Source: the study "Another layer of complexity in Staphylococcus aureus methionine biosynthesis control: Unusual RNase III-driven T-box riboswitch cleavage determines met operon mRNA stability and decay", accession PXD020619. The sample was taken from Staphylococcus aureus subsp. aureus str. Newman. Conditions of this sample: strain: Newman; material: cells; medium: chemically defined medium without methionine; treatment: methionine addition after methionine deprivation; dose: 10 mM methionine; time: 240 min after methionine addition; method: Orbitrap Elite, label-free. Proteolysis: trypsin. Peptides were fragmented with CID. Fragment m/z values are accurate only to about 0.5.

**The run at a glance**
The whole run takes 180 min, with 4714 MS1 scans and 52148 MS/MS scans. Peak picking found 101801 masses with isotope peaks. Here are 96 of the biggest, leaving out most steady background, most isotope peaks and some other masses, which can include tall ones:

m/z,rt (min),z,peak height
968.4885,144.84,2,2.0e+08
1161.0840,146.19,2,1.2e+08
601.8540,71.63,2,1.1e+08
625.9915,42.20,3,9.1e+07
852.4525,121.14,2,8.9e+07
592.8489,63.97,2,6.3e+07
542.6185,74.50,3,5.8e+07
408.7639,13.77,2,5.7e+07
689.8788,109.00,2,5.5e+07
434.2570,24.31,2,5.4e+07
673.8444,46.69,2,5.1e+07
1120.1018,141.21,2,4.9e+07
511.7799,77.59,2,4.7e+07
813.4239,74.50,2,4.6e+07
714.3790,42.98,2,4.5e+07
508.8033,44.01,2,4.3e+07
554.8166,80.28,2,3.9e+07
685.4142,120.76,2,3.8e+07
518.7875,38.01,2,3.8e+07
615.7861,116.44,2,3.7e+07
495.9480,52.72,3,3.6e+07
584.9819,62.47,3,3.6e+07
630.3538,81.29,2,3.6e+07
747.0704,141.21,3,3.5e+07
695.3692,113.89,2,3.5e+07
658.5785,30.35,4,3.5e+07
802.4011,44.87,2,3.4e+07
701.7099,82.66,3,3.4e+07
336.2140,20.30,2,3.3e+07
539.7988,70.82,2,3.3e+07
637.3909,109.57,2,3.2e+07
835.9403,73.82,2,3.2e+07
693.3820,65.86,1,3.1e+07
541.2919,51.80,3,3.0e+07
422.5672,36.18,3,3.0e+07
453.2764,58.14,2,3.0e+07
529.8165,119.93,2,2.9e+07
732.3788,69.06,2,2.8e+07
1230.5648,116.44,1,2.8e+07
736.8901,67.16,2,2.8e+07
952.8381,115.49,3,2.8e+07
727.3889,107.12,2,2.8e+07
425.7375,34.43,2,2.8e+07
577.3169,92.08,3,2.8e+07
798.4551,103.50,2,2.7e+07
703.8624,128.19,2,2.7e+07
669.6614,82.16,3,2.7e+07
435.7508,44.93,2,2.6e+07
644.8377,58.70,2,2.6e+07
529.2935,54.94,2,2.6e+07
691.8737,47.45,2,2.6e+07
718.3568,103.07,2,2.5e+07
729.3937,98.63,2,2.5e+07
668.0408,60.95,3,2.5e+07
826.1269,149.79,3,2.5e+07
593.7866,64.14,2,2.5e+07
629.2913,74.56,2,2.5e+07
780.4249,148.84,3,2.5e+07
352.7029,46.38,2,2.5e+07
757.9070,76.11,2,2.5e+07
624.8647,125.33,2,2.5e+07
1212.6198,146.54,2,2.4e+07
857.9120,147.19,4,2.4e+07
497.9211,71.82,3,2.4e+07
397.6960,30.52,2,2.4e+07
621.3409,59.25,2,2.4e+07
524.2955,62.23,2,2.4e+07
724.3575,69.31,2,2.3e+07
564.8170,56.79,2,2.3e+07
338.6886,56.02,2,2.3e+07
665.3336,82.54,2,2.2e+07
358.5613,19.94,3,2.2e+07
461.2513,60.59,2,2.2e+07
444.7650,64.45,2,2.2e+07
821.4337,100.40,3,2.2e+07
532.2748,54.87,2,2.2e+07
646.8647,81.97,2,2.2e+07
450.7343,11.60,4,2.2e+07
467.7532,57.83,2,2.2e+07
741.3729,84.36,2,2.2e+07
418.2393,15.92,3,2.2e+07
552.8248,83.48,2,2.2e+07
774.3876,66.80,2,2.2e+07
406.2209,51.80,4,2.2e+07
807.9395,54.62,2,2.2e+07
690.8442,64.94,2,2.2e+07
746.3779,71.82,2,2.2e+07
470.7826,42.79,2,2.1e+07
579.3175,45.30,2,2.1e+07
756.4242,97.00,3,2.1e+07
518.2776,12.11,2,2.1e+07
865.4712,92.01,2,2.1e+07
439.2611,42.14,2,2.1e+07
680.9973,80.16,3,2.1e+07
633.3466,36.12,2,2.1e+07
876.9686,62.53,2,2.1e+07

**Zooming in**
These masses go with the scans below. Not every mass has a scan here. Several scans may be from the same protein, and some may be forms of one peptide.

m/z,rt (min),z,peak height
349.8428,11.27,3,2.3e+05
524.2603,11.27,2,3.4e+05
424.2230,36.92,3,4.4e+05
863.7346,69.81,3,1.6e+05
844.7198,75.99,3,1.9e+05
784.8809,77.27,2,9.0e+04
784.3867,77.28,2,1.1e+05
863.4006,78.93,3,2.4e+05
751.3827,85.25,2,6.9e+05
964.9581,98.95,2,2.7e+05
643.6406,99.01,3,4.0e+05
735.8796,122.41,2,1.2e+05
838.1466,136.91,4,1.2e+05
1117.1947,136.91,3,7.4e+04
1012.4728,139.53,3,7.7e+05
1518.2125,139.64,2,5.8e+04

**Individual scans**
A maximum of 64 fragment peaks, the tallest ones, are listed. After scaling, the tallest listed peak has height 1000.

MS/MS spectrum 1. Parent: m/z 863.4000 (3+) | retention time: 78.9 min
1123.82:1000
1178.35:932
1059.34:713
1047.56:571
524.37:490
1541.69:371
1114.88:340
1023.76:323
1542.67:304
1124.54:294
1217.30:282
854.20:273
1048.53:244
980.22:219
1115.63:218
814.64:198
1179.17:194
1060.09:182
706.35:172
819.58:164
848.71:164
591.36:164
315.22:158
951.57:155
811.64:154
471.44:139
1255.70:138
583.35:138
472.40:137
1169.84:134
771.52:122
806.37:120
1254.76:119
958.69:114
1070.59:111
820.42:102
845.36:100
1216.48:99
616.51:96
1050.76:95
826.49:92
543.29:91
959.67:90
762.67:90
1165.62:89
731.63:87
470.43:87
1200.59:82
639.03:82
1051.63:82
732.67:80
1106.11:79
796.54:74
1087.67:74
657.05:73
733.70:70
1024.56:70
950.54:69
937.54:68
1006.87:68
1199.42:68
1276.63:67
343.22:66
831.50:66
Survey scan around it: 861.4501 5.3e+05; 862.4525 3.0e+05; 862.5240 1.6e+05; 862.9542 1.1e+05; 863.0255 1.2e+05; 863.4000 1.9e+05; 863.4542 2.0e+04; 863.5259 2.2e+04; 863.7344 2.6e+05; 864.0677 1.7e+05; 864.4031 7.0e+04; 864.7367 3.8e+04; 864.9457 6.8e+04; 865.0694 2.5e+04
First choice: (+57.02)-VWEASGHLNNFNDPMIDNKDSK (prob. 90%)
Protein: Glycine--tRNA ligase (glyQS, A6QHA8)
Marked peaks:
| m/z | ion |
|---|---|
| 591.36 | y5 |
| 706.35 | y6 |
| 819.58 | y7 |
| 950.54 | y8 |
| 1047.56 | y9 |
| 524.37 | y9++ |
| 1276.63 | y11 |
| 639.03 | y11++ |
| 826.49 | y14++ |
| 951.57 | y16++ |
| 980.22 | y17++ |
| 1023.76 | y18++ |
| 1059.34 | y19++ |
| 1123.82 | y20++ |
| 1216.48 | y21++ |
| 343.22 | b2 |
| 543.29 | b4 |
| 937.54 | b8 |
| 1165.62 | b10 |
| 657.05 | b11++ |
| 1541.69 | b13 |
| 771.52 | b13++ |
| 1178.35 | b20++ |
| 806.37 | b7-H2O |
| 315.22 | a2 |
| 796.54 | a7 |
| 811.64 | y21+++ or b14-NH3++ |
| 820.42 | y7 13C |
| 1048.53 | y9 13C |
| 1542.67 | b13 13C |

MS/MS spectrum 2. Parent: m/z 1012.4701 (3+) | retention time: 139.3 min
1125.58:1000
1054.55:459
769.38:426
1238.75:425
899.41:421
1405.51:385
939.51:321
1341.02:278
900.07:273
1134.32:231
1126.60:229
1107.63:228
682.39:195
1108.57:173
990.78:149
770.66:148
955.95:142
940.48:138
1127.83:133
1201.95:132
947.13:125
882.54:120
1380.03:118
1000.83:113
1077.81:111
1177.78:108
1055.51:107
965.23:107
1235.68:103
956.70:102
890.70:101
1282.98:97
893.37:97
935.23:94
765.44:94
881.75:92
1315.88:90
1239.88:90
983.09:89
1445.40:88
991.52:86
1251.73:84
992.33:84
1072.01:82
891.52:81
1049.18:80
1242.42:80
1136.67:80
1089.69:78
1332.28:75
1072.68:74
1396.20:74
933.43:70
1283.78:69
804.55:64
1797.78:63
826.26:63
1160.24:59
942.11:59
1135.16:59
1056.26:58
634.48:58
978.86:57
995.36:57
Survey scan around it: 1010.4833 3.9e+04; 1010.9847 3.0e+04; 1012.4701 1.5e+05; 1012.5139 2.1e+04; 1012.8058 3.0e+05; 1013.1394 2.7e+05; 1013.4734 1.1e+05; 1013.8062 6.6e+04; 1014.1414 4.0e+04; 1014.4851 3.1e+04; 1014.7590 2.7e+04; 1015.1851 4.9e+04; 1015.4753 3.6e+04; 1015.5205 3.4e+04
First choice: LIEDYMQDVKGDENFIADGLSFEQMK (prob. 99%)
Protein: Glycine--tRNA ligase (glyQS, A6QHA8)
Marked peaks:
| m/z | ion |
|---|---|
| 682.39 | y5 |
| 769.38 | y6 |
| 882.54 | y7 |
| 939.51 | y8 |
| 1054.55 | y9 |
| 1125.58 | y10 |
| 1238.75 | y11 |
| 965.23 | y17++ |
| 1072.01 | y19++ |
| 1201.95 | y21++ |
| 1282.98 | y22++ |
| 1341.02 | y23++ |
| 1405.51 | y24++ |
| 634.48 | b5 |
| 765.44 | b6 |
| 893.37 | b7 |
| 1107.63 | b9 |
| 1235.68 | b10 |
| 826.26 | b14++ |
| 1797.78 | b15 |
| 899.41 | b15++ |
| 1049.18 | b18++ |
| 1077.81 | b19++ |
| 1134.32 | b20++ |
| 1177.78 | b21++ |
| 1315.88 | b23++ |
| 1380.03 | b24++ |
| 1445.40 | b25++ |
| 1396.20 | y24-H2O++ |
| 1089.69 | b9-H2O |
| 890.70 | b15-H2O++ |
| 947.13 | b16-H2O++ |
| 955.95 | b16++ or y17-H2O++ |
| 991.52 | b17++ or b8-NH3 |
| 940.48 | y8 13C |
| 1055.51 | y9 13C |
| 1126.60 | y10 13C |
| 1239.88 | y11 13C |

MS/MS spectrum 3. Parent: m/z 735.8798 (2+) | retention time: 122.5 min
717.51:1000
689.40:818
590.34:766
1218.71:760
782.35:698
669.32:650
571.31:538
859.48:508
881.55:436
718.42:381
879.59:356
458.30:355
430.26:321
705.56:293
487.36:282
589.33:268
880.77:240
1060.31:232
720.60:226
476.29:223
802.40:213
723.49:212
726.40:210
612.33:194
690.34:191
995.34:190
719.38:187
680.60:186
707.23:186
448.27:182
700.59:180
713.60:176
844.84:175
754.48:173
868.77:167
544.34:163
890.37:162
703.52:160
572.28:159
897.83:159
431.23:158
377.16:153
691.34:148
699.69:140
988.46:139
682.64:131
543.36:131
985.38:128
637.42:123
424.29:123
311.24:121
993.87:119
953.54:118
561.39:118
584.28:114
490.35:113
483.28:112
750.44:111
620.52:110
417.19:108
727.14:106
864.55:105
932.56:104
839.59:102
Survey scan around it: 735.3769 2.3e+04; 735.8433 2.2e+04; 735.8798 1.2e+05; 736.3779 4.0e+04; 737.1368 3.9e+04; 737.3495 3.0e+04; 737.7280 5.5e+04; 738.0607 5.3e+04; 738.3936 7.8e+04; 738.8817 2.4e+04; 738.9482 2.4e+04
First choice: (+26.02)-IIDDEGIVC(+57.02)PVSK (prob. 85%)
Protein: Glycine--tRNA ligase (glyQS, A6QHA8)
Marked peaks:
| m/z | ion |
|---|---|
| 430.26 | y4 |
| 590.34 | y5 |
| 689.40 | y6 |
| 802.40 | y7 |
| 859.48 | y8 |
| 988.46 | y9 |
| 1218.71 | y11 |
| 483.28 | b4 |
| 612.33 | b5 |
| 669.32 | b6 |
| 782.35 | b7 |
| 881.55 | b8 |
| 584.28 | a5 |
| 727.14 | prec-H2O++ |
| 690.34 | y6 13C |

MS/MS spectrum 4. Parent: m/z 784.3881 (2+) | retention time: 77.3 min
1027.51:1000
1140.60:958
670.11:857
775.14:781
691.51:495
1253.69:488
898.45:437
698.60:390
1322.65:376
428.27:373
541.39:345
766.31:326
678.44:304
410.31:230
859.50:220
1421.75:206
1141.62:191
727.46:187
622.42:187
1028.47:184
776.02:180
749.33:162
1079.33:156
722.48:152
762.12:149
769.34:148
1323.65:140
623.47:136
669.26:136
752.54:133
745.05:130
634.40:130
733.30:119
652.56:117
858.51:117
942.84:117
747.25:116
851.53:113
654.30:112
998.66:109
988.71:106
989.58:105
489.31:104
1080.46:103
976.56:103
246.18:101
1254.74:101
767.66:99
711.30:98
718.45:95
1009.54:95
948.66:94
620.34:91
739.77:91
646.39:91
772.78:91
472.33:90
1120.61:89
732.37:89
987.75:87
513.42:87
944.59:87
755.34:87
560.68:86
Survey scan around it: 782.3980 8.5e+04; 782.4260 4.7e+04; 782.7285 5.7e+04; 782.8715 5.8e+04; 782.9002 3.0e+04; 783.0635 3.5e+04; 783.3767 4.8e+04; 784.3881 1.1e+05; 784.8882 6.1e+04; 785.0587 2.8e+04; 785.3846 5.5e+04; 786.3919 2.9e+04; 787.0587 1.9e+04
First choice: ADKLIEDYMQDVK (prob. 99%)
Protein: Glycine--tRNA ligase (glyQS, A6QHA8)
Marked peaks:
| m/z | ion |
|---|---|
| 246.18 | y2 |
| 489.31 | y4 |
| 620.34 | y5 |
| 898.45 | y7 |
| 1027.51 | y8 |
| 1140.60 | y9 |
| 1253.69 | y10 |
| 691.51 | y11++ |
| 428.27 | b4 |
| 541.39 | b5 |
| 948.66 | b8 |
| 1322.65 | b11 |
| 1421.75 | b12 |
| 472.33 | y4-NH3 |
| 410.31 | b4-H2O |
| 513.42 | a5 |
| 775.14 | prec-H2O++ |
| 1028.47 | y8 13C |
| 1141.62 | y9 13C |
| 1254.74 | y10 13C |
| 1323.65 | b11 13C |

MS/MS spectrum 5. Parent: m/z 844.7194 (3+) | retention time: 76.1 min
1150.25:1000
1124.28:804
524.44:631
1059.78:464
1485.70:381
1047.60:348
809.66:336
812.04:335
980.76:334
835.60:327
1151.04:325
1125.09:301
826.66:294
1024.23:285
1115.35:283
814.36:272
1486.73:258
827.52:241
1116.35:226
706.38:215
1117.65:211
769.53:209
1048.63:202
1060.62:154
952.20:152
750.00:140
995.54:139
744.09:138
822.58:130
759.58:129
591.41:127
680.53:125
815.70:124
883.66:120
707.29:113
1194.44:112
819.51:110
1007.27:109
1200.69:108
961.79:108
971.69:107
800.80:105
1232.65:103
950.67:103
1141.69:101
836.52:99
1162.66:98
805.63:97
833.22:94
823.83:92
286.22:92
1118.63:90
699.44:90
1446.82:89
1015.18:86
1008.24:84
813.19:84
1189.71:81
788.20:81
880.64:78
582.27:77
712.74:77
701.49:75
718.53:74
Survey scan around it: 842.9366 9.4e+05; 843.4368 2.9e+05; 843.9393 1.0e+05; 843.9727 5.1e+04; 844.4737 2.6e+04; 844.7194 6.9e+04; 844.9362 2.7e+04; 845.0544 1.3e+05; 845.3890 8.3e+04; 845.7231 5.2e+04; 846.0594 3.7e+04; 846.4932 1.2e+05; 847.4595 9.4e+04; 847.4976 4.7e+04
Relative to scan 1, this peptide measures about 56.04 Da lighter. Shared peaks include that scan's y6, y7, y8, y9, y9++, y18++, y19++ and y20++. Moved by the same mass, divided by the ion's charge: scan 1's b13 to 1485.70, b20++ to 1150.25, y17++ to 952.20 (y16++ here).
First choice: VWEASGHLN(+0.98)NFNDPMIDNKDSK (prob. 70%); alternatively VWEASGHLNNFN(+0.98)DPMIDNKDSK (prob. 20%); alternatively VWEASGHLNN(+0.98)FNDPMIDNKDSK (prob. 5%)
Positional isomers that this scan does not fully resolve.
Protein: Glycine--tRNA ligase (glyQS, A6QHA8)
Marked peaks (first sequence):
| m/z | ion |
|---|---|
| 591.41 | y5 |
| 706.38 | y6 |
| 819.51 | y7 |
| 950.67 | y8 |
| 1047.60 | y9 |
| 524.44 | y9++ |
| 1162.66 | y10 |
| 712.74 | y12++ |
| 769.53 | y13++ |
| 883.66 | y15++ |
| 952.20 | y16++ |
| 980.76 | y17++ |
| 1024.23 | y18++ |
| 1059.78 | y19++ |
| 1124.28 | y20++ |
| 750.00 | y20+++ |
| 812.04 | y21+++ |
| 286.22 | b2 |
| 880.64 | b8 |
| 995.54 | b9 |
| 1485.70 | b13 |
| 1150.25 | b20++ |
| 1015.18 | y18-H2O++ |
| 971.69 | b17++ or y17-H2O++ |
| 707.29 | y6 13C |
| 1048.63 | y9 13C |
| 1486.73 | b13 13C |

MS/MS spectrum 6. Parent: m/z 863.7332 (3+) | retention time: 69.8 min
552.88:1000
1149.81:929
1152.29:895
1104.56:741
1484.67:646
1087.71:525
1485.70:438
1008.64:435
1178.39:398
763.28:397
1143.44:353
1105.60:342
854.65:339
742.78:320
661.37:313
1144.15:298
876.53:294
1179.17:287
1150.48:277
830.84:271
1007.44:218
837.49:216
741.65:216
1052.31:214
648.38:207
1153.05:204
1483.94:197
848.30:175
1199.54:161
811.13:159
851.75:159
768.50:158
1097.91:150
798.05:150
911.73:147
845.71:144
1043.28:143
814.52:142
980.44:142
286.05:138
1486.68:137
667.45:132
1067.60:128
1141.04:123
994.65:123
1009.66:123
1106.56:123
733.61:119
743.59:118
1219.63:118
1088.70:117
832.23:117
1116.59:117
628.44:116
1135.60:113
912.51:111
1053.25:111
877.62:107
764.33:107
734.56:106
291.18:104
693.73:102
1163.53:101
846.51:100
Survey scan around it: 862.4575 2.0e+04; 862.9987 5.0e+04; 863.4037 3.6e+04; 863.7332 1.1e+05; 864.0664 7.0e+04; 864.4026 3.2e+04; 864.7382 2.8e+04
First choice: VWEASGHLNNFNDPMIDNK(+58.01)DSK (prob. 35%)
Protein: Glycine--tRNA ligase (glyQS, A6QHA8), if the peptide is right
Marked peaks:
| m/z | ion |
|---|---|
| 1008.64 | y8 |
| 741.65 | y12++ |
| 980.44 | y16++ |
| 1152.29 | y20++ |
| 286.05 | b2 |
| 994.65 | b9 |
| 628.44 | b11++ |
| 1484.67 | b13 |
| 742.78 | b13++ |
| 1178.39 | b20++ |
| 1087.71 | y19++ or y9-H2O |
| 1009.66 | y8 13C |
| 1485.70 | b13 13C |

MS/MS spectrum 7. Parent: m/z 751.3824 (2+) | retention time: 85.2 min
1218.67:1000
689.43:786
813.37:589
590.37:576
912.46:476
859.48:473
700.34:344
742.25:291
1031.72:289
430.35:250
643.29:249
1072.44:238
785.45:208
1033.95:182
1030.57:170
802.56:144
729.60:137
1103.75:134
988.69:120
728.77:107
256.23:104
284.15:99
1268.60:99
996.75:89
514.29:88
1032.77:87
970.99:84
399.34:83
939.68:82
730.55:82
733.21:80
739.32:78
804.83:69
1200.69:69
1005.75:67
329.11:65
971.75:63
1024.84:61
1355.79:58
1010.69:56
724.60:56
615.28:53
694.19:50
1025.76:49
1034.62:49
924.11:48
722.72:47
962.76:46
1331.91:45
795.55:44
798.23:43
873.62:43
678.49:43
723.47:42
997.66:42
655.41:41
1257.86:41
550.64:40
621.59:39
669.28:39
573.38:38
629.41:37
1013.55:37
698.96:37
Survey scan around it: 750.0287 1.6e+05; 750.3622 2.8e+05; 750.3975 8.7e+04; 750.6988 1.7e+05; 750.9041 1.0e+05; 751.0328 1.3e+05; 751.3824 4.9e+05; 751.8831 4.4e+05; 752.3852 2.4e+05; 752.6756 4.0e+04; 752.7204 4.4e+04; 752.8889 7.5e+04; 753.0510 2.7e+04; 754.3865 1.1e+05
Relative to scan 3, the neutral mass is about 31.01 Da heavier. The peaks in common include that scan's y4, y5, y6, y7, y8, y9 and y11. Moved by the same mass: scan 3's b4 to 514.29, b5 to 643.29, b6 to 700.34, b7 to 813.37, b8 to 912.46.
First choice: (+57.02)-IIDDEGIVC(+57.02)PVSK (prob. 90%)
Protein: Glycine--tRNA ligase (glyQS, A6QHA8)
Marked peaks:
| m/z | ion |
|---|---|
| 430.35 | y4 |
| 590.37 | y5 |
| 689.43 | y6 |
| 802.56 | y7 |
| 859.48 | y8 |
| 988.69 | y9 |
| 1103.75 | y10 |
| 1218.67 | y11 |
| 284.15 | b2 |
| 399.34 | b3 |
| 514.29 | b4 |
| 643.29 | b5 |
| 700.34 | b6 |
| 813.37 | b7 |
| 912.46 | b8 |
| 1072.44 | b9 |
| 1268.60 | b11 |
| 1355.79 | b12 |
| 573.38 | y5-NH3 |
| 1200.69 | y11-H2O |
| 795.55 | b7-H2O |
| 256.23 | a2 |
| 615.28 | a5 |
| 785.45 | y7-NH3 or a7 |
| 742.25 | prec-H2O++ |

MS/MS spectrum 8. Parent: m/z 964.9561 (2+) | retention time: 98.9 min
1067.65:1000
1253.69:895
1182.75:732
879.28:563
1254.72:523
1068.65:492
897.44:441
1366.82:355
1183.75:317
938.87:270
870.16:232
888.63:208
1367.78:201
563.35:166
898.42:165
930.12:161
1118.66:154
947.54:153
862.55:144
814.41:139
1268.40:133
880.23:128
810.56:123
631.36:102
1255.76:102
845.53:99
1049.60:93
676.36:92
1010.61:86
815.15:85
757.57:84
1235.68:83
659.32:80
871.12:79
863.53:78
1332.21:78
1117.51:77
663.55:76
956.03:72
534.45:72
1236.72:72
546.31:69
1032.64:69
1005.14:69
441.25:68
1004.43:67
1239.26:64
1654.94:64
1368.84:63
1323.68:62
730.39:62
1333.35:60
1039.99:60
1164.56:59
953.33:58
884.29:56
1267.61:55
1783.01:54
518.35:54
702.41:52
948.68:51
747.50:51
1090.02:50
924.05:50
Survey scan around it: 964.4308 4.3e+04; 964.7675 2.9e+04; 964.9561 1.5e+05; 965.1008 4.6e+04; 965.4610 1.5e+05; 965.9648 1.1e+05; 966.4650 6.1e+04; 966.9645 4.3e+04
First choice: GDENFIADGLSFEQMKK (prob. 99%)
Protein: Glycine--tRNA ligase (glyQS, A6QHA8)
Marked peaks:
| m/z | ion |
|---|---|
| 534.45 | y4 |
| 663.55 | y5 |
| 810.56 | y6 |
| 897.44 | y7 |
| 1010.61 | y8 |
| 1067.65 | y9 |
| 1182.75 | y10 |
| 1253.69 | y11 |
| 1366.82 | y12 |
| 757.57 | y13++ |
| 814.41 | y14++ |
| 879.28 | y15++ |
| 563.35 | b5 |
| 676.36 | b6 |
| 747.50 | b7 |
| 862.55 | b8 |
| 1032.64 | b10 |
| 1654.94 | b15 |
| 1783.01 | b16 |
| 1049.60 | y9-H2O |
| 1235.68 | y11-H2O |
| 870.16 | y15-H2O++ |
| 546.31 | b5-NH3 |
| 659.32 | b6-NH3 |
| 730.39 | b7-NH3 |
| 845.53 | b8-NH3 |
| 956.03 | prec-H2O++ |
| 863.53 | b8 13C |
| 898.42 | y7 13C |
| 1068.65 | y9 13C |
| 1183.75 | y10 13C |
| 1254.72 | y11 13C |
| 1367.78 | y12 13C |

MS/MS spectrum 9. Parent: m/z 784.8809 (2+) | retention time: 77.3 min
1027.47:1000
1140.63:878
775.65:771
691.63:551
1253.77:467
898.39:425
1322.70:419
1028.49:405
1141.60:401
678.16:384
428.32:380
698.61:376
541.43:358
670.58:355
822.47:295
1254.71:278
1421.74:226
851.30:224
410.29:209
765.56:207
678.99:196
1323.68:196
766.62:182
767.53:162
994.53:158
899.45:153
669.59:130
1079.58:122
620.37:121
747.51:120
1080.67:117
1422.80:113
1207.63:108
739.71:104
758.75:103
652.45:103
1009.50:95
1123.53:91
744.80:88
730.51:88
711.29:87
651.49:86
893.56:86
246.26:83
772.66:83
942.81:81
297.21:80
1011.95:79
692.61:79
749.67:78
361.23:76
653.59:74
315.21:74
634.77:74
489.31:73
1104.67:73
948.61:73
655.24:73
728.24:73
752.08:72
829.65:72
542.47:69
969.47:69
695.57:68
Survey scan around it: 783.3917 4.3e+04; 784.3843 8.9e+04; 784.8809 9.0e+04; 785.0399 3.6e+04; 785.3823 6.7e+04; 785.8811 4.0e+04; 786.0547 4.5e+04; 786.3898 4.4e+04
First choice: ADKLIEDYMQDVK at M+1 (prob. 90%)
Protein: Glycine--tRNA ligase (glyQS, A6QHA8)
Marked peaks:
| m/z | ion |
|---|---|
| 246.26 | y2 |
| 361.23 | y3 |
| 489.31 | y4 |
| 620.37 | y5 |
| 898.39 | y7 |
| 1027.47 | y8 |
| 1140.63 | y9 |
| 1253.77 | y10 |
| 691.63 | y11++ |
| 315.21 | b3 |
| 428.32 | b4 |
| 541.43 | b5 |
| 670.58 | b6 |
| 948.61 | b8 |
| 1079.58 | b9 |
| 1207.63 | b10 |
| 1322.70 | b11 |
| 1421.74 | b12 |
| 1009.50 | y8-H2O |
| 1123.53 | y9-NH3 |
| 297.21 | b3-H2O |
| 410.29 | b4-H2O |
| 652.45 | b6-H2O |
| 775.65 | prec-H2O++ |
| 542.47 | b5 13C |
| 899.45 | y7 13C |
| 1028.49 | y8 13C |
| 1141.60 | y9 13C |
| 1254.71 | y10 13C |
| 1323.68 | b11 13C |
| 1422.80 | b12 13C |

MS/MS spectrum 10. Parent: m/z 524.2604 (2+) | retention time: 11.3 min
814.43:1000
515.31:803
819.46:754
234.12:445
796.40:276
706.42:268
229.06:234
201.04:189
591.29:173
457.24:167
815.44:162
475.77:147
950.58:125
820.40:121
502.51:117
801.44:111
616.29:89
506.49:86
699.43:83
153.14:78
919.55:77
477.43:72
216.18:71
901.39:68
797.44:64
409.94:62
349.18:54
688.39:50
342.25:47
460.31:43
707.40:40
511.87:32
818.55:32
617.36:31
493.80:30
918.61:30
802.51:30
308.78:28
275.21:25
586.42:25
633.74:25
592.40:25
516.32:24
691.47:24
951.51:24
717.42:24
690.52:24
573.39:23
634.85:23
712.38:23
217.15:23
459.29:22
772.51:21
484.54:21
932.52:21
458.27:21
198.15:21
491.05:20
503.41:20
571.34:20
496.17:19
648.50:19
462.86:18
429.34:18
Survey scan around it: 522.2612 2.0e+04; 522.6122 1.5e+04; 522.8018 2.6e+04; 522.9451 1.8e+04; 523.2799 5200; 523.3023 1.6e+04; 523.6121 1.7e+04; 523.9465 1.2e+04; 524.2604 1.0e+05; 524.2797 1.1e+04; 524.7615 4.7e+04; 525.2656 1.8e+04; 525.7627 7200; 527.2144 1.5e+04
Against scan 1, this peptide measures about 1540.67 Da lighter. The peaks in common include scan 1's y5, y6, y7 and y8.
First choice: PMIDNKDSK (prob. 99%)
Protein: Glycine--tRNA ligase (glyQS, A6QHA8)
Marked peaks:
| m/z | ion |
|---|---|
| 234.12 | y2 |
| 349.18 | y3 |
| 477.43 | y4 |
| 591.29 | y5 |
| 706.42 | y6 |
| 819.46 | y7 |
| 950.58 | y8 |
| 475.77 | y8++ |
| 229.06 | b2 |
| 342.25 | b3 |
| 457.24 | b4 |
| 571.34 | b5 |
| 699.43 | b6 |
| 814.43 | b7 |
| 901.39 | b8 |
| 216.18 | y2-H2O |
| 459.29 | y4-H2O |
| 460.31 | y4-NH3 |
| 573.39 | y5-H2O |
| 688.39 | y6-H2O |
| 801.44 | y7-H2O |
| 932.52 | y8-H2O |
| 796.40 | b7-H2O |
| 201.04 | a2 |
| 515.31 | prec-H2O++ |
| 458.27 | b4 13C |
| 592.40 | y5 13C |
| 707.40 | y6 13C |
| 815.44 | b7 13C |
| 820.40 | y7 13C |
| 951.51 | y8 13C |

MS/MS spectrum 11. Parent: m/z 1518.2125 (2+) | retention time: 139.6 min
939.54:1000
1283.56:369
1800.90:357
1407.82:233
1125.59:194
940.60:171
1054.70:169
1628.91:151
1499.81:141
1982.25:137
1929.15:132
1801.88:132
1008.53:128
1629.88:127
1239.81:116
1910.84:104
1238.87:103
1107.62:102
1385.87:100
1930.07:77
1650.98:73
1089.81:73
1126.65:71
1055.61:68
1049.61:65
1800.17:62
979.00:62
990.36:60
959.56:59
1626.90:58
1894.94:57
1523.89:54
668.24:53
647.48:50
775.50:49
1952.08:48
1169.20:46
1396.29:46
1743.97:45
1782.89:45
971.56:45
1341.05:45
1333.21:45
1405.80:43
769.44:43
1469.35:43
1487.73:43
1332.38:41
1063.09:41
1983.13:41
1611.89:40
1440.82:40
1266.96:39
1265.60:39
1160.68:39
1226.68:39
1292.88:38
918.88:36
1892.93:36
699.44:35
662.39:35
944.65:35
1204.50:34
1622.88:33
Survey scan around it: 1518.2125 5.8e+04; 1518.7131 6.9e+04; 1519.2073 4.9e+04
Same neutral mass as scan 2, in a different charge state and at about the same time. Recurring here: scan 2's b9, y6, y8, y9, y10 and y11.
First choice: LIEDYMQDVKGDENFIADGLSFEQMK (prob. 90%)
Protein: Glycine--tRNA ligase (glyQS, A6QHA8)
Marked peaks:
| m/z | ion |
|---|---|
| 769.44 | y6 |
| 939.54 | y8 |
| 1054.70 | y9 |
| 1125.59 | y10 |
| 1238.87 | y11 |
| 1385.87 | y12 |
| 1499.81 | y13 |
| 1628.91 | y14 |
| 1743.97 | y15 |
| 1800.90 | y16 |
| 1929.15 | y17 |
| 1283.56 | y22++ |
| 1008.53 | b8 |
| 1107.62 | b9 |
| 1292.88 | b11 |
| 1407.82 | b12 |
| 1650.98 | b14 |
| 1910.84 | b16 |
| 1982.25 | b17 |
| 1611.89 | y14-NH3 |
| 1782.89 | y16-H2O |
| 1089.81 | b9-H2O |
| 1892.93 | b16-H2O |
| 1622.88 | a14 |
| 940.60 | y8 13C |
| 1055.61 | y9 13C |
| 1126.65 | y10 13C |
| 1629.88 | y14 13C |
| 1801.88 | y16 13C |
| 1930.07 | y17 13C |
| 1983.13 | b17 13C |

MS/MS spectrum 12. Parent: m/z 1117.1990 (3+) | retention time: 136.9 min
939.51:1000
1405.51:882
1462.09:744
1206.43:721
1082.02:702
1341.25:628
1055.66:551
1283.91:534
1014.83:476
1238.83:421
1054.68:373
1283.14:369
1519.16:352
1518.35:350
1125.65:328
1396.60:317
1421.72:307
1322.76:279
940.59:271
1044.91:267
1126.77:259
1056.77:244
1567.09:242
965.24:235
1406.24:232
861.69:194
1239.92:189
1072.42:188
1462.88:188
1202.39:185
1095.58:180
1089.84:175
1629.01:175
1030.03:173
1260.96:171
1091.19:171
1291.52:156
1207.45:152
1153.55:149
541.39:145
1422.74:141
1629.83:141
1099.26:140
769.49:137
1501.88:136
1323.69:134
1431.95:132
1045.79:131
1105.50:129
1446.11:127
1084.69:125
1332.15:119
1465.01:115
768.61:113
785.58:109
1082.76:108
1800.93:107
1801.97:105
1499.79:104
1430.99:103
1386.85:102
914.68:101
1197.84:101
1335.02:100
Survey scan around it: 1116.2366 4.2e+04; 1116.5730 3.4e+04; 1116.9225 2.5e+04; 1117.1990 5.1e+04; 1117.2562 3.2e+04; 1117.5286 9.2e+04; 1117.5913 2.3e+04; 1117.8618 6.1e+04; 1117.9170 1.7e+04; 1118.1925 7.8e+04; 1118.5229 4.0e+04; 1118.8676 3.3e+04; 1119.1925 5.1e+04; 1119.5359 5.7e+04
Against scan 11, this peptide measures about 314.16 Da heavier. Shared peaks include scan 11's y8, y9, y10, y11, y13, y14, y16 and y22++. Moved by the same mass: that scan's b8 to 1322.76 (b11 here), b9 to 1421.72 (b12 here).
First choice: ADKLIEDYMQDVKGDENFIADGLSFEQMK (prob. 90%)
Protein: Glycine--tRNA ligase (glyQS, A6QHA8)
Marked peaks:
| m/z | ion |
|---|---|
| 769.49 | y6 |
| 939.51 | y8 |
| 1054.68 | y9 |
| 1125.65 | y10 |
| 1238.83 | y11 |
| 1499.79 | y13 |
| 1629.01 | y14 |
| 1800.93 | y16 |
| 965.24 | y17++ |
| 1014.83 | y18++ |
| 1072.42 | y19++ |
| 1283.14 | y22++ |
| 1405.51 | y24++ |
| 1462.09 | y25++ |
| 1518.35 | y26++ |
| 1055.66 | y27+++ |
| 541.39 | b5 |
| 785.58 | b7 |
| 1322.76 | b11 |
| 1421.72 | b12 |
| 861.69 | b15++ |
| 1206.43 | b21++ |
| 1291.52 | b23++ |
| 1335.02 | b24++ |
| 940.59 | y8 13C |
| 1126.77 | y10 13C |
| 1239.92 | y11 13C |
| 1323.69 | b11 13C |
| 1422.74 | b12 13C |
| 1629.83 | y14 13C |
| 1801.97 | y16 13C |

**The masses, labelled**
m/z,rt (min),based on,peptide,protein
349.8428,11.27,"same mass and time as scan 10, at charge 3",PMIDNKDSK,glyQS
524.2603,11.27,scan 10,PMIDNKDSK,glyQS
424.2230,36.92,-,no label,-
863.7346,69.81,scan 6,VWEASGHLNNFNDPMIDNK(+58.01)DSK (only a guess),"glyQS, if the peptide is right"
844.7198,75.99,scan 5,VWEASGHLN(+0.98)NFNDPMIDNKDSK (site uncertain),glyQS
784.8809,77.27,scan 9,ADKLIEDYMQDVK at M+1,glyQS
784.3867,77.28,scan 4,ADKLIEDYMQDVK,glyQS
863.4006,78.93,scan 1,(+57.02)-VWEASGHLNNFNDPMIDNKDSK,glyQS
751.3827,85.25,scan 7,(+57.02)-IIDDEGIVC(+57.02)PVSK,glyQS
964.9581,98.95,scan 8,GDENFIADGLSFEQMKK,glyQS
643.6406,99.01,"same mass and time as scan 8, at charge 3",GDENFIADGLSFEQMKK,glyQS
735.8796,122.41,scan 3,(+26.02)-IIDDEGIVC(+57.02)PVSK,glyQS
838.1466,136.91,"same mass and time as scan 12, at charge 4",ADKLIEDYMQDVKGDENFIADGLSFEQMK,glyQS
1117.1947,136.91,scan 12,ADKLIEDYMQDVKGDENFIADGLSFEQMK,glyQS
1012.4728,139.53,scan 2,LIEDYMQDVKGDENFIADGLSFEQMK,glyQS
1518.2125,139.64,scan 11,LIEDYMQDVKGDENFIADGLSFEQMK,glyQS

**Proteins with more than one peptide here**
- Scans 1, 2, 3, 4, 5, 7, 8, 9, 10, 11 and 12: 7 peptides of Glycine--tRNA ligase (glyQS, A6QHA8). These scans cover residues 73-94 and 99-141 of its 463 residues. Scan 6 may belong here too.